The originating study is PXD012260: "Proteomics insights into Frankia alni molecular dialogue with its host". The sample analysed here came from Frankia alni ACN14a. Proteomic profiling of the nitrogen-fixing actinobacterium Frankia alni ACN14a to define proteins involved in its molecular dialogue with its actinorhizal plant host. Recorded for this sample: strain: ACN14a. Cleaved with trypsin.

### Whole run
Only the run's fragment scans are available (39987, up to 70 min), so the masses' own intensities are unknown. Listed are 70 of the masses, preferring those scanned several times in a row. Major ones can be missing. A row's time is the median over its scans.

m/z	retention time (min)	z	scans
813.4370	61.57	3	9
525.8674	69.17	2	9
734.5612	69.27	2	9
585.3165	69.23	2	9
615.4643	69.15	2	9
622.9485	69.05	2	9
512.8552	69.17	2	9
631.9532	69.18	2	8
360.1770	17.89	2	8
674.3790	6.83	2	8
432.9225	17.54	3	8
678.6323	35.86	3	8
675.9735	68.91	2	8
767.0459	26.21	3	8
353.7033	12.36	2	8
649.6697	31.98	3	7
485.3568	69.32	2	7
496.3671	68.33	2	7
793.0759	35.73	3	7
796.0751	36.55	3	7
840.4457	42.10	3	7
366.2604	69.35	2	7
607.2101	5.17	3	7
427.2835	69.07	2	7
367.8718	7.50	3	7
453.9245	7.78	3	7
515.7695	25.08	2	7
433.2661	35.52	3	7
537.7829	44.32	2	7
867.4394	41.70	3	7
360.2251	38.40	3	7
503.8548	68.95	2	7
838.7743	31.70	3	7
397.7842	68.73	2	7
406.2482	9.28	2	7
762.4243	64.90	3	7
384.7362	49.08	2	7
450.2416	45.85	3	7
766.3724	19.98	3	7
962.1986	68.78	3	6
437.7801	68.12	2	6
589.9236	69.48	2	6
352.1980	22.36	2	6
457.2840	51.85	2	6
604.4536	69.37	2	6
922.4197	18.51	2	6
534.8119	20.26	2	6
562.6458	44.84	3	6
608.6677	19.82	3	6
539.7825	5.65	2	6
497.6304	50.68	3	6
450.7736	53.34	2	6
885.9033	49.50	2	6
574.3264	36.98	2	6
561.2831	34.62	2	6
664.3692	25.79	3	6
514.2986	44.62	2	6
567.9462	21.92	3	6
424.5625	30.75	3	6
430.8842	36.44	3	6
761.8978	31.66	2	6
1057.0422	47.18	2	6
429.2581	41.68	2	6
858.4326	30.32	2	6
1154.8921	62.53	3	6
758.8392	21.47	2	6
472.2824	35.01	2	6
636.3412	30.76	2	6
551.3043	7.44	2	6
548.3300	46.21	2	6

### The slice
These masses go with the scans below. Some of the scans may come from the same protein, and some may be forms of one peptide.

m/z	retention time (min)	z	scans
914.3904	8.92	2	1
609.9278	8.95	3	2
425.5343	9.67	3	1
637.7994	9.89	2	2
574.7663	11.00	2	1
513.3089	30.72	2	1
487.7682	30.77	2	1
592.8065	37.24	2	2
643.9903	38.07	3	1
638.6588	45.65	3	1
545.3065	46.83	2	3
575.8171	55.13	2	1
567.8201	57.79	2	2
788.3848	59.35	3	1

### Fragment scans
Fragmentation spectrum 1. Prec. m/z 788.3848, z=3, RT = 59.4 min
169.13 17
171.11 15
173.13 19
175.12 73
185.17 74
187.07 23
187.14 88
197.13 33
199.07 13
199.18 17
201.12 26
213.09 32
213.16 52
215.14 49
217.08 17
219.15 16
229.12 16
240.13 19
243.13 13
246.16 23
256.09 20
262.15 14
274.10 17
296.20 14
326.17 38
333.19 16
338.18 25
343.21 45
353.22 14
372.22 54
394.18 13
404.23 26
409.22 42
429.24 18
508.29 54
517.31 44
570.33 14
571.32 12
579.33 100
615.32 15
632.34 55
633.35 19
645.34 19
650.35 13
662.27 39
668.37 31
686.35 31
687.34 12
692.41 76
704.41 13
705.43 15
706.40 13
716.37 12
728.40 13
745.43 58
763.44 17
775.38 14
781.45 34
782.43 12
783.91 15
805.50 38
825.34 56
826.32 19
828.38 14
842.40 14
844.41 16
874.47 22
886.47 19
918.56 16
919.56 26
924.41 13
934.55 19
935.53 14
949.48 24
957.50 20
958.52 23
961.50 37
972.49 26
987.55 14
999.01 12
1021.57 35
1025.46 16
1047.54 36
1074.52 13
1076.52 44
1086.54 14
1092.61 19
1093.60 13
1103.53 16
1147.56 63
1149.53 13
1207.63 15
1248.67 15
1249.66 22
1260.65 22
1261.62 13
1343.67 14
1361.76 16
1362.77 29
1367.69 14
First choice: LTELGMAQQMIADSEIDIAASR
Match confidence: 0.90
Next best: none close
Protein: Acyl-CoA dehydrogenase (FRAAL4882, Q0RG66)
What each peak is:
187.14: a2
175.12: y1
1147.56: y11
745.43: y7
632.34: y6
215.14: b2
1076.52: y10
517.31: y5
326.17: b3-H2O
961.50: y9
197.13: b2-H2O
972.49: b9
404.23: y4
1260.65: y12
874.47: y8
256.09: internal ADS-H2O
274.10: internal ADS
1103.53: b10
333.19: y3
262.15: y2
728.40: y7-NH3
687.34: y13-H2O 2+
716.37: b7

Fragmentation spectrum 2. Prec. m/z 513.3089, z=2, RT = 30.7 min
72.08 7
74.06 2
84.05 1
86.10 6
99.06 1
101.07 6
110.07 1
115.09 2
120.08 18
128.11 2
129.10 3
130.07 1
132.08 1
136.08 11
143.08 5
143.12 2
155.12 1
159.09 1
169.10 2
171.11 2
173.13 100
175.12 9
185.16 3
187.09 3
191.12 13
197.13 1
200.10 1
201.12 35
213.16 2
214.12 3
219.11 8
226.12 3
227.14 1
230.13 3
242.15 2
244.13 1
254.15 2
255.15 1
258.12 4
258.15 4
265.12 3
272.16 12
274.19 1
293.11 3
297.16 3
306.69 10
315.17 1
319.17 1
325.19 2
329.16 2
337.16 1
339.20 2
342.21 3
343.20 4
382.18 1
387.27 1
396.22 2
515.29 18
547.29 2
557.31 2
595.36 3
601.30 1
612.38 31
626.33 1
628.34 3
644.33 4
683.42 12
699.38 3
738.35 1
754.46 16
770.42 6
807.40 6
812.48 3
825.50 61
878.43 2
First choice: TVAAAPQLVR
Match confidence: 0.99
Next best: none close
Protein: BD-FAE-like domain-containing protein (FRAAL4242, Q0RHY9)
What each peak is:
173.13: a2
825.50: y8
201.12: b2
612.38: y5
754.46: y7
272.16: b3
683.42: y6
306.69: y5 2+
175.12: y1
72.08: imm. V
86.10: imm. L/I
101.07: imm. Q
143.08: internal AA
343.20: b4
214.12: internal AAA
226.12: internal PQ
185.16: internal LV-CO
297.16: internal APQ
342.21: y6 2+
595.36: y5-NH3
213.16: internal LV
254.15: b3-H2O
325.19: b4-H2O
74.06: a1
171.11: internal VA
169.10: internal AP
143.12: internal VA-CO
396.22: b5-H2O
115.09: internal AA-CO
339.20: internal PQL
242.15: internal QL
84.05: imm. Q-NH3
274.19: y2
387.27: y3
Probably mixed in: FAYEPVSGR, 2+, precursor 513.26. Ions: b2 219.11, y3 319.17, b3 382.18, y5 515.29, y6 644.33, y7 807.40, y8 878.43

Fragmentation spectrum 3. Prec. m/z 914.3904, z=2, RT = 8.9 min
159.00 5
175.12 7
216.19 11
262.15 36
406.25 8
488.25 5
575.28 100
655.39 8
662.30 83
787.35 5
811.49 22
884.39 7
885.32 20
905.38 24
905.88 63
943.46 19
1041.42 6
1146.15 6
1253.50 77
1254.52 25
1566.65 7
First choice: C[+57.0215]AASDAGHDRPDSPESR
Match confidence: 0.90
Next best: none close
Protein: BD-FAE-like domain-containing protein (FRAAL4242, Q0RHY9)
What each peak is:
575.28: y5
662.30: y12 2+
1253.50: b12
905.88: precursor-NH3 2+
262.15: y2
905.38: precursor-H2O 2+
885.32: b9
943.46: y8
175.12: y1
1041.42: b10
787.35: y7
488.25: y4

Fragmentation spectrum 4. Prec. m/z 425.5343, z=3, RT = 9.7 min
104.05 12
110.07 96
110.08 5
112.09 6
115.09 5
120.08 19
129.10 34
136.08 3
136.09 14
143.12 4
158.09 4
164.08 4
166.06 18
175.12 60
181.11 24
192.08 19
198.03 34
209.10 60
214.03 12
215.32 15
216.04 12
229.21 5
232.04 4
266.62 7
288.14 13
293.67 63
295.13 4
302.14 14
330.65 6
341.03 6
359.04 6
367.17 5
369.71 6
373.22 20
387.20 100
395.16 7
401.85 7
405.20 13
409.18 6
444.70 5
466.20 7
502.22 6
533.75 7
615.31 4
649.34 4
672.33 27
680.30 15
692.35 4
First choice: AHAADHGLDPDR
Match confidence: 0.99
Next best: none close
Protein: BD-FAE-like domain-containing protein (FRAAL4242, Q0RHY9)
What each peak is:
387.20: y3
110.07: imm. H
175.12: y1
209.10: b2
672.33: y6
181.11: a2
302.14: b6 2+
405.20: y7 2+
466.20: b5
533.75: y10 2+
401.85: y11 3+
112.09: imm. R-NH3
502.22: y4
330.65: b7 2+
444.70: b9 2+
615.31: y5
158.09: y1-NH3

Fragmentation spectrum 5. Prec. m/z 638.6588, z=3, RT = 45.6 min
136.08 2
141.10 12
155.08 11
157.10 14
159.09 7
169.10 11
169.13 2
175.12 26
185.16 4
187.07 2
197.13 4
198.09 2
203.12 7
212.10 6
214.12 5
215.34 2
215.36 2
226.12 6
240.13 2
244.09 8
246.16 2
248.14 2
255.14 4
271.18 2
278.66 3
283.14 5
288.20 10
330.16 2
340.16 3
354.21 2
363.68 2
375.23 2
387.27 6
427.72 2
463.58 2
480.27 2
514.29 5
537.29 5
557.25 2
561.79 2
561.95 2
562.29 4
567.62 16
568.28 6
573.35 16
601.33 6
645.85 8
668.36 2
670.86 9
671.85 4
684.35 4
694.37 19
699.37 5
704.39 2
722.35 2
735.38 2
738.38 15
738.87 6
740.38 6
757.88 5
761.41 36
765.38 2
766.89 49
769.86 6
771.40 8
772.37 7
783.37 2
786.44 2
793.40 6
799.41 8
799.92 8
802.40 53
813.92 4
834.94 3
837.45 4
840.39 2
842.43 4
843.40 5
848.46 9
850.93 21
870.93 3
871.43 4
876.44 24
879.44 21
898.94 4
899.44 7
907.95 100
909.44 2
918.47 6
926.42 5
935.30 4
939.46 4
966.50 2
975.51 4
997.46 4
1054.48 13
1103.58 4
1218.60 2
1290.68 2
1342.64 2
First choice: VGGPAGTRDQVDGMWVLR
Match confidence: 0.99
Next best: none close
Protein: BD-FAE-like domain-containing protein (FRAAL4242, Q0RHY9)
What each peak is:
907.95: y17 2+
802.40: y14 2+
766.89: y13 2+
761.41: y6
175.12: y1
876.44: y7
879.44: y16 2+
850.93: y15 2+
573.35: y4
567.62: y15 3+
738.38: y12 2+
157.10: b2
141.10: internal PA-CO
169.10: internal PA
155.08: internal GP
288.20: y2
244.09: internal DQ
899.44: y17-NH3 2+
159.09: imm. W
387.27: y3
212.10: internal GGP
226.12: internal GPA
793.40: b9-H2O
568.28: b12-H2O 2+
214.12: b3
757.88: y13-H2O 2+
283.14: internal GGPA
939.46: b10
975.51: y8
871.43: y16-NH3 2+ 13C
898.94: y17-H2O 2+
278.66: y4-NH3 2+
870.93: y16-NH3 2+
271.18: y2-NH3
704.39: y5
1218.60: y10

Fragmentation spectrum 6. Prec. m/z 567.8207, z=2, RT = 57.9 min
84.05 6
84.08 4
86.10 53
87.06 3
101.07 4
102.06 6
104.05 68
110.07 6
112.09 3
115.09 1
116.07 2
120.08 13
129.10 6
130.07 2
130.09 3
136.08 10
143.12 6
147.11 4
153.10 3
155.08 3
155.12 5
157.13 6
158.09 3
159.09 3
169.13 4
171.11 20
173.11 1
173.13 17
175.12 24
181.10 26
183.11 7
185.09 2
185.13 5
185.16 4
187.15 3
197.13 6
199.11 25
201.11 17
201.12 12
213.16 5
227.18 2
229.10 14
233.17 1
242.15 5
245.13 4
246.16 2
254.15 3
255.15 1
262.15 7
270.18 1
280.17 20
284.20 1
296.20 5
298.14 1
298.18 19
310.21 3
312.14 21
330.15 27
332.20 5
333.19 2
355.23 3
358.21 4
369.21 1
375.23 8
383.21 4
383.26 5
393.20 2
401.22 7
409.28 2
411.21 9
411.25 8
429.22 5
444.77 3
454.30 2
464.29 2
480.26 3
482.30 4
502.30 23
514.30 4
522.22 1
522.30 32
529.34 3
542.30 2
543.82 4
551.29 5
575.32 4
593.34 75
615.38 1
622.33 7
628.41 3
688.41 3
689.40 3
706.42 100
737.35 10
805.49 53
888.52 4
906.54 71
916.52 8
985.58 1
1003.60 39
First choice: MPTVLAFLSR
Match confidence: 0.99
Next best: none close
Protein: BD-FAE-like domain-containing protein (FRAAL4242, Q0RHY9)
What each peak is:
706.42: y6
593.34: y5
906.54: y8
104.05: imm. M
805.49: y7
86.10: imm. L/I
1003.60: y9
522.30: y4
330.15: b3
181.10: internal PT-H2O
199.11: internal PT
175.12: y1
502.30: y9 2+
312.14: b3-H2O
171.11: internal PT-CO
280.17: internal PTV-H2O
298.18: internal PTV
201.11: a2
173.13: internal TV-CO
229.10: b2
120.08: imm. F
201.12: internal TV
411.21: b4-H2O
375.23: y3
401.22: a4
183.11: internal TV-H2O
262.15: y2
157.13: internal LA-CO
213.16: internal VL
429.22: b4
332.20: internal LAF
185.13: internal LA
514.30: a5
245.13: y2-NH3
185.16: internal VL-CO
358.21: y3-NH3
888.52: y8-H2O
482.30: internal PTVLA
444.77: y8-H2O 2+
158.09: y1-NH3
689.40: y6-NH3
112.09: imm. R-NH3
542.30: b5
985.58: y9-H2O
284.20: internal VLA

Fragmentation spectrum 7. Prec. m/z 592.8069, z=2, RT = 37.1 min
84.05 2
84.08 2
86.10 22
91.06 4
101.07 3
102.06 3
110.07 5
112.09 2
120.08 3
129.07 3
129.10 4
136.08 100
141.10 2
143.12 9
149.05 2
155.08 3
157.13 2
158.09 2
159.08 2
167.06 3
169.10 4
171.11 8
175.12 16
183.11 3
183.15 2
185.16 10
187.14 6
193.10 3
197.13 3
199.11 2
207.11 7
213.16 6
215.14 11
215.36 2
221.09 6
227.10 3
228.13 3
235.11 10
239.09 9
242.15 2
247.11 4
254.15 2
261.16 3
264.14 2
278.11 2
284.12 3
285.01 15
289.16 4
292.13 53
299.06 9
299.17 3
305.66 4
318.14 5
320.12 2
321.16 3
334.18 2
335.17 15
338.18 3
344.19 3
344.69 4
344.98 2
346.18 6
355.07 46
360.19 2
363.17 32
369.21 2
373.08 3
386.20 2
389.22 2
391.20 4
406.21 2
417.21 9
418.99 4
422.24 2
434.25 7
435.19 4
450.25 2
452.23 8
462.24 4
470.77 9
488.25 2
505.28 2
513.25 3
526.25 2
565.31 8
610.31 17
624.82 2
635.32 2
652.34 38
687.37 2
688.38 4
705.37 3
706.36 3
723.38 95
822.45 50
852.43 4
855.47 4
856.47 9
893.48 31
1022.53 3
First choice: AGYAVASLNYR
Match confidence: 0.99
Next best: none close
Protein: BD-FAE-like domain-containing protein (FRAAL4242, Q0RHY9)
What each peak is:
136.08: imm. Y
723.38: y6
292.13: b3
822.45: y7
652.34: y5
363.17: b4
893.48: y8
86.10: imm. L/I
175.12: y1
335.17: a4
235.11: internal YA
143.12: internal AV-CO
565.31: y4
171.11: internal AV
452.23: y3
207.11: internal YA-CO
221.09: internal GY
435.19: y3-NH3
462.24: b5
391.20: internal LNY
193.10: internal GY-CO
338.18: y2
129.07: b2
101.07: a2
705.37: y6-H2O
228.13: internal LN
321.16: y2-NH3
706.36: y6-NH3
158.09: y1-NH3
264.14: a3
242.15: internal AVA
334.18: internal YAV
386.20: internal ASLN
278.11: internal NY
159.08: internal AS
635.32: y5-NH3
112.09: imm. R-NH3

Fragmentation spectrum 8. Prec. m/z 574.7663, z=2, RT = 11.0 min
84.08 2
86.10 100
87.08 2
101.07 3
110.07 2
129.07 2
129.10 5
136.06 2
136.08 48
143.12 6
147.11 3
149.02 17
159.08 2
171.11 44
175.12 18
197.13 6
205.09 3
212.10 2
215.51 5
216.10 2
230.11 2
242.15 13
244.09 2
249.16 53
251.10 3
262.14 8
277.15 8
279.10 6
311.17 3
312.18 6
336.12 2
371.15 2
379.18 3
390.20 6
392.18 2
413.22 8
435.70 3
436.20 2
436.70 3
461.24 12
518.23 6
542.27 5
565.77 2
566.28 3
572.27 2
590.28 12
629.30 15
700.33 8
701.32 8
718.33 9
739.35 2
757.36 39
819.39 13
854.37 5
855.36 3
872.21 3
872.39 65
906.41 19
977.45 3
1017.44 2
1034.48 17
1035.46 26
First choice: IYDGASETHR
Match confidence: 0.90
Next best: none close
Protein: Acyl-CoA dehydrogenase (FRAAL4882, Q0RG66)
What each peak is:
86.10: imm. L/I
872.39: y8
249.16: a2
136.08: imm. Y
757.36: y7
1035.46: y9
175.12: y1
629.30: y5
700.33: y6
413.22: y3
277.15: b2
518.23: y9 2+
279.10: internal YD
312.18: y2
542.27: y4
854.37: y8-H2O
251.10: internal YD-CO
101.07: internal GA-CO
855.36: y8-NH3
379.18: y7 2+
436.70: y8 2+
566.28: precursor-H2O 2+ 13C
244.09: internal DGA
110.07: imm. H
129.07: internal GA
336.12: internal YDG
216.10: internal GAS
159.08: internal AS
392.18: b3
1017.44: y9-H2O
565.77: precursor-H2O 2+
739.35: y7-H2O

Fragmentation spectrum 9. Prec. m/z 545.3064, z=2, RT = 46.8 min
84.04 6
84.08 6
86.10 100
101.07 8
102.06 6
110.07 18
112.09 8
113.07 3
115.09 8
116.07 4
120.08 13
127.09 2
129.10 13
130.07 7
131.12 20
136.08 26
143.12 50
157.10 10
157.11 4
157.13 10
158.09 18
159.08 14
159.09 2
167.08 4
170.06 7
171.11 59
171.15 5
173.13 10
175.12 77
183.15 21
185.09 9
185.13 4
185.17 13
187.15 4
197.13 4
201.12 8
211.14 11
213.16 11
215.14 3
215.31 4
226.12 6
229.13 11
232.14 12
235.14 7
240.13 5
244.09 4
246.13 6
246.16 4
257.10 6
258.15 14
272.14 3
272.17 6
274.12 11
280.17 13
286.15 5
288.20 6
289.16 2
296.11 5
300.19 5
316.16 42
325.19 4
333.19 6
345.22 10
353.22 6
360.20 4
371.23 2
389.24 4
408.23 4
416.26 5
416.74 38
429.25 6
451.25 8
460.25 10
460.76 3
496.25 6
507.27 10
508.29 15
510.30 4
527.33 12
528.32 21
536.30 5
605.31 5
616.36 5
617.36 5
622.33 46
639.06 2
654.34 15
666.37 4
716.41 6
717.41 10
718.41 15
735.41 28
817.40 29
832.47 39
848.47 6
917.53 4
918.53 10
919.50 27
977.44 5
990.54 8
First choice: VASPLNYLGR
Match confidence: 0.99
Next best: none close
Protein: BD-FAE-like domain-containing protein (FRAAL4242, Q0RHY9)
What each peak is:
86.10: imm. L/I
175.12: y1
171.11: b2
143.12: a2
622.33: y5
832.47: y7
416.74: y7 2+
735.41: y6
919.50: y8
136.08: imm. Y
183.15: internal PL-CO
158.09: y1-NH3
508.29: y4
159.08: internal AS
258.15: b3
232.14: y2
211.14: internal PL
157.10: internal SP-CO
460.25: y8 2+
345.22: y3
185.09: internal SP
112.09: imm. R-NH3
990.54: y9
451.25: y8-H2O 2+
605.31: y5-NH3
240.13: b3-H2O
536.30: precursor-H2O 2+
167.08: internal SP-H2O
157.11: y1-H2O
325.19: internal PLN
408.23: y7-NH3 2+
Probably mixed in: LC[+57.0215]YFFANR, 2+, precursor 545.76. Ions: b2 274.12, y2 289.16, y3 360.20, y4 507.27, y5 654.34, y6 817.40

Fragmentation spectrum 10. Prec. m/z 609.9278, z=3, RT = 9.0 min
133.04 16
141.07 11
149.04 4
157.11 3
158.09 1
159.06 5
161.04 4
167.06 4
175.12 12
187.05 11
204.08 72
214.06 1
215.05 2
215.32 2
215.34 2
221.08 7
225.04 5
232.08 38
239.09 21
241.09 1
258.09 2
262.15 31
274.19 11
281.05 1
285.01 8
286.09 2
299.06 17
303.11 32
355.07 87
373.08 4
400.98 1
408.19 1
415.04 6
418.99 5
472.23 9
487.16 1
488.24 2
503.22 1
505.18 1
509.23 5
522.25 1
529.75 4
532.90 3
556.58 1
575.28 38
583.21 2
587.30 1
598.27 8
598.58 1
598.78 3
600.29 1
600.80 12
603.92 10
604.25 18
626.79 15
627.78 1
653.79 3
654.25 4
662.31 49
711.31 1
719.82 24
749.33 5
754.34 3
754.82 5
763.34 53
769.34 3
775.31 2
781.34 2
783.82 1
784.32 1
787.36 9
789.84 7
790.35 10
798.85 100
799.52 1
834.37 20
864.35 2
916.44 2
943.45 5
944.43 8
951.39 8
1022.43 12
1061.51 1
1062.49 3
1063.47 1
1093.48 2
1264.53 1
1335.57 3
The same neutral mass as scan 3, at another charge and at about the same time. The peaks in common include that scan's y1, y2, y4, y5, y7, y8 and y12 2+.
First choice: C[+57.0215]AASDAGHDRPDSPESR
Match confidence: 0.99
Next best: none close
Protein: BD-FAE-like domain-containing protein (FRAAL4242, Q0RHY9)
What each peak is:
798.85: y15 2+
204.08: a2
763.34: y14 2+
662.31: y12 2+
232.08: b2
575.28: y5
303.11: b3
262.15: y2
719.82: y13 2+
834.37: y16 2+
604.25: precursor-NH3 3+
133.04: a1
626.79: y11 2+
175.12: y1
790.35: y15-NH3 2+
603.92: precursor-H2O 3+
472.23: y8 2+
787.36: y7
789.84: y15-H2O 2+
943.45: y8
754.82: y14-NH3 2+
509.23: y14 3+
529.75: y9 2+
532.90: y15 3+
653.79: y12-NH3 2+
157.11: y1-H2O
769.34: y7-H2O
775.31: b15-NH3 2+
488.24: y4
214.06: b2-H2O
711.31: y13-NH3 2+
487.16: b5-H2O
158.09: y1-NH3
505.18: b5
556.58: y16 3+

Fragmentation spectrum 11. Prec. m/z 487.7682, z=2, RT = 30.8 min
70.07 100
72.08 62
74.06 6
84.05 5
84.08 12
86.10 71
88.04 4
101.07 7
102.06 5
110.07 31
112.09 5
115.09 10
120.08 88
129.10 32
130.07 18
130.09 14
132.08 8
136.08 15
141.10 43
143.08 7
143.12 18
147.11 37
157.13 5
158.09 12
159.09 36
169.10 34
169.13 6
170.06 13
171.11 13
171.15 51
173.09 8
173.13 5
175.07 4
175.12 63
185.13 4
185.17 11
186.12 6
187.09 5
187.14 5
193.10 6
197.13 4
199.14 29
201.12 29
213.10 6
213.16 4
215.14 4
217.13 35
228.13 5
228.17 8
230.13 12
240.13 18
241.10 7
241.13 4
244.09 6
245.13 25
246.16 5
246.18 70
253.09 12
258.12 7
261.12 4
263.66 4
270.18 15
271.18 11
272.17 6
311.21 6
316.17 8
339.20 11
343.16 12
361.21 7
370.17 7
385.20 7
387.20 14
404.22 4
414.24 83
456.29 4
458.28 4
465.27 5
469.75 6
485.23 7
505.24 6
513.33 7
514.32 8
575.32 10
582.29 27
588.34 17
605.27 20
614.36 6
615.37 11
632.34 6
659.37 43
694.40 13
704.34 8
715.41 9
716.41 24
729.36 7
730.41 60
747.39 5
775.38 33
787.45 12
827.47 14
First choice: FPAAVQDVK
Match confidence: 0.99
Next best: none close
Protein: BD-FAE-like domain-containing protein (FRAAL4242, Q0RHY9)
What each peak is:
70.07: imm. P
120.08: imm. F
414.24: y8 2+
246.18: y2
72.08: imm. V
730.41: y7
659.37: y6
147.11: y1
217.13: a2
129.10: y1-H2O
582.29: internal PAAVQD
245.13: b2
240.13: internal PAA
588.34: y5
827.47: y8
130.09: y1-NH3
387.20: b4
84.08: imm. K-NH3
343.16: internal VQD
339.20: internal PAAV
228.17: y2-H2O
316.17: b3
361.21: y3
101.07: imm. Q
729.36: b7
84.05: imm. Q-NH3
88.04: imm. D

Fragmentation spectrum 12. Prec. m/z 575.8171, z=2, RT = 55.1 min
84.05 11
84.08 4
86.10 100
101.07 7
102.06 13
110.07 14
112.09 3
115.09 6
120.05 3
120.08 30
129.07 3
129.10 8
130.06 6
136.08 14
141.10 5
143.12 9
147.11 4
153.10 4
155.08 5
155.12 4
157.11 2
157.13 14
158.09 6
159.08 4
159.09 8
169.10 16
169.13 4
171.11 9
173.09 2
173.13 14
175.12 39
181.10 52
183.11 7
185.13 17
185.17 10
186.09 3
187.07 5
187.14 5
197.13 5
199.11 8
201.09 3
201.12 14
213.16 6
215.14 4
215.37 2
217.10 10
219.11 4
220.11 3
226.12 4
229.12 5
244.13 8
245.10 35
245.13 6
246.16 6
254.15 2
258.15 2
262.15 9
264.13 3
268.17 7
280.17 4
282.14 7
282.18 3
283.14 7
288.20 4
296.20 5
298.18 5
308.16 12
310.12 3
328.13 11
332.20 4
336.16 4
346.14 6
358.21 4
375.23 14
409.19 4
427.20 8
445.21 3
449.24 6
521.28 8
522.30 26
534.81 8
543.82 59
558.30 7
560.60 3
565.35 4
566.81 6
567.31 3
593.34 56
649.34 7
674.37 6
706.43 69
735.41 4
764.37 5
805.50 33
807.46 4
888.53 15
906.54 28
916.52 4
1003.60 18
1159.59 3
Against scan 6, the neutral mass is about 15.99 Da heavier. Recurring here: scan 6's y2, y3, y4, y5, y6, y7, y8 and y9. Shifted by that mass: scan 6's b2 to 245.10, b3 to 346.14, b4 to 445.21, b5 to 558.30.
First choice: M[+15.9949]PTVLAFLSR
Match confidence: 0.99
Next best: none close
Protein: BD-FAE-like domain-containing protein (FRAAL4242, Q0RHY9)
What each peak is:
86.10: imm. L/I
706.43: y6
543.82: precursor-CH4SO 2+
593.34: y5
181.10: b2-CH4SO
175.12: y1
245.10: b2
805.50: y7
120.08: imm. F
906.54: y8
522.30: y4
1003.60: y9
185.13: internal LA
888.53: y8-H2O
201.12: internal TV
375.23: y3
173.13: internal TV-CO
157.13: internal LA-CO
328.13: b3-H2O
185.17: internal VL-CO
217.10: a2
171.11: internal PT-CO
262.15: y2
199.11: internal PT
427.20: b4-H2O
282.14: b3-CH4SO
183.11: internal TV-H2O
558.30: b5
566.81: precursor-H2O 2+
213.16: internal VL
158.09: y1-NH3
245.13: y2-NH3
346.14: b3
298.18: internal PTV
332.20: internal LAF
280.17: internal PTV-H2O
358.21: y3-NH3
219.11: internal AF
112.09: imm. R-NH3
567.31: precursor-NH3 2+
445.21: b4
120.05: a1
157.11: y1-H2O

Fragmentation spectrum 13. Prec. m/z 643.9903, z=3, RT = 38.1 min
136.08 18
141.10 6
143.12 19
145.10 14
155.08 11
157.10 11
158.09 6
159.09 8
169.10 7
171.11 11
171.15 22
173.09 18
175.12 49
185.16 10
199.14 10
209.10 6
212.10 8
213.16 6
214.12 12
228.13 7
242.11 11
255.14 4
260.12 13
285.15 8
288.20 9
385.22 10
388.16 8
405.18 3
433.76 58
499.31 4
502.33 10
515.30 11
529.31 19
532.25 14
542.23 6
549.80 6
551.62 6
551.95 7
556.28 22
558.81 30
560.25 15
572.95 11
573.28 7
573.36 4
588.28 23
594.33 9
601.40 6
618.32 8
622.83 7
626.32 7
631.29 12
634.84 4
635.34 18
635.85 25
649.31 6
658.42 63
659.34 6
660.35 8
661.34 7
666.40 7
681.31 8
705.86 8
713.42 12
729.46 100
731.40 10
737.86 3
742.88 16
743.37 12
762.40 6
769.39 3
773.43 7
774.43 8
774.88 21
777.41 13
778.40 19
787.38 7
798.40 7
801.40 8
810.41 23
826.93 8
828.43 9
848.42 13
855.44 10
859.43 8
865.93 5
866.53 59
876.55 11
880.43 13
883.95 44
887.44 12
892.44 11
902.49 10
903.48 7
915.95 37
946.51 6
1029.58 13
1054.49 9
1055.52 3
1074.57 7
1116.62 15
Relative to scan 5, this peptide measures about 15.99 Da heavier. The peaks in common include scan 5's b2, b3, y1, y2 and y4. Moved by the same mass, divided by the ion's charge: scan 5's y6 to 777.41, y7 to 892.44, y13 2+ to 774.88, y14 2+ to 810.41, y15 3+ to 572.95.
First choice: VGGPAGTRDQVDGM[+15.9949]WVLR
Match confidence: 0.99
Next best: none close
Protein: BD-FAE-like domain-containing protein (FRAAL4242, Q0RHY9)
What each peak is:
175.12: y1
883.95: y17-CH4SO 2+
915.95: y17 2+
810.41: y14 2+
774.88: y13 2+
778.40: y14-CH4SO 2+
742.88: y13-CH4SO 2+
777.41: y6
214.12: b3
887.44: y16 2+
892.44: y7
157.10: b2
572.95: y15 3+
855.44: y16-CH4SO 2+
288.20: y2
828.43: y7-CH4SO
159.09: imm. W
801.40: y14-H2O 2+
158.09: y1-NH3
573.36: y4
737.86: y12-NH3 2+

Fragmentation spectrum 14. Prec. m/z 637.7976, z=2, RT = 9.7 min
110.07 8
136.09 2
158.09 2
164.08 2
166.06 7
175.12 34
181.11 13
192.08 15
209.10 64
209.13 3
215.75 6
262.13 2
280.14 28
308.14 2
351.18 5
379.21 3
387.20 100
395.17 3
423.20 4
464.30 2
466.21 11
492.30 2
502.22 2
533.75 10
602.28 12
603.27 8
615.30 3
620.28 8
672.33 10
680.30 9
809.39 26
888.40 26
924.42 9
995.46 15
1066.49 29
The same neutral mass as scan 4, in a different charge state and at about the same time. The peaks in common include scan 4's b2, b5, y1, y3, y4, y5, y6 and y10 2+.
First choice: AHAADHGLDPDR
Match confidence: 0.99
Next best: none close
Protein: BD-FAE-like domain-containing protein (FRAAL4242, Q0RHY9)
What each peak is:
387.20: y3
209.10: b2
175.12: y1
1066.49: y10
280.14: b3
809.39: y7
888.40: b9
995.46: y9
181.11: a2
602.28: y11 2+
466.21: b5
672.33: y6
533.75: y10 2+
924.42: y8
110.07: imm. H
603.27: b6
351.18: b4
615.30: y5
395.17: internal HAAD
262.13: b3-H2O
502.22: y4
158.09: y1-NH3

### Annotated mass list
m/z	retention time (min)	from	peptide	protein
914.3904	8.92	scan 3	C[+57.0215]AASDAGHDRPDSPESR	BD-FAE-like domain-containing protein (Q0RHY9)
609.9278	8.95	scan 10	C[+57.0215]AASDAGHDRPDSPESR	BD-FAE-like domain-containing protein (Q0RHY9)
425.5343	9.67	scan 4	AHAADHGLDPDR	BD-FAE-like domain-containing protein (Q0RHY9)
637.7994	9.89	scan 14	AHAADHGLDPDR	BD-FAE-like domain-containing protein (Q0RHY9)
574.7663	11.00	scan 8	IYDGASETHR	Acyl-CoA dehydrogenase (Q0RG66)
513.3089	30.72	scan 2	TVAAAPQLVR	BD-FAE-like domain-containing protein (Q0RHY9)
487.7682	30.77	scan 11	FPAAVQDVK	BD-FAE-like domain-containing protein (Q0RHY9)
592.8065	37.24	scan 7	AGYAVASLNYR	BD-FAE-like domain-containing protein (Q0RHY9)
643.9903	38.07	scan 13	VGGPAGTRDQVDGM[+15.9949]WVLR	BD-FAE-like domain-containing protein (Q0RHY9)
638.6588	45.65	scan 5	VGGPAGTRDQVDGMWVLR	BD-FAE-like domain-containing protein (Q0RHY9)
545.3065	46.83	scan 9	VASPLNYLGR	BD-FAE-like domain-containing protein (Q0RHY9)
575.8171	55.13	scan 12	M[+15.9949]PTVLAFLSR	BD-FAE-like domain-containing protein (Q0RHY9)
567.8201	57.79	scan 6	MPTVLAFLSR	BD-FAE-like domain-containing protein (Q0RHY9)
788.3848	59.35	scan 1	LTELGMAQQMIADSEIDIAASR	Acyl-CoA dehydrogenase (Q0RG66)

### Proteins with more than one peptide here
- Scans 1 and 8: 2 peptides of Acyl-CoA dehydrogenase (FRAAL4882, Q0RG66). These scans cover residues 287-308 and 373-382 of its 404 residues.
- Scans 2, 3, 4, 5, 6, 7, 9, 10, 11, 12, 13 and 14: 8 peptides of BD-FAE-like domain-containing protein (FRAAL4242, Q0RHY9). These scans cover residues 38-55, 129-139, 146-154, 162-173, 237-253, 258-277 and 334-343 of its 347 residues.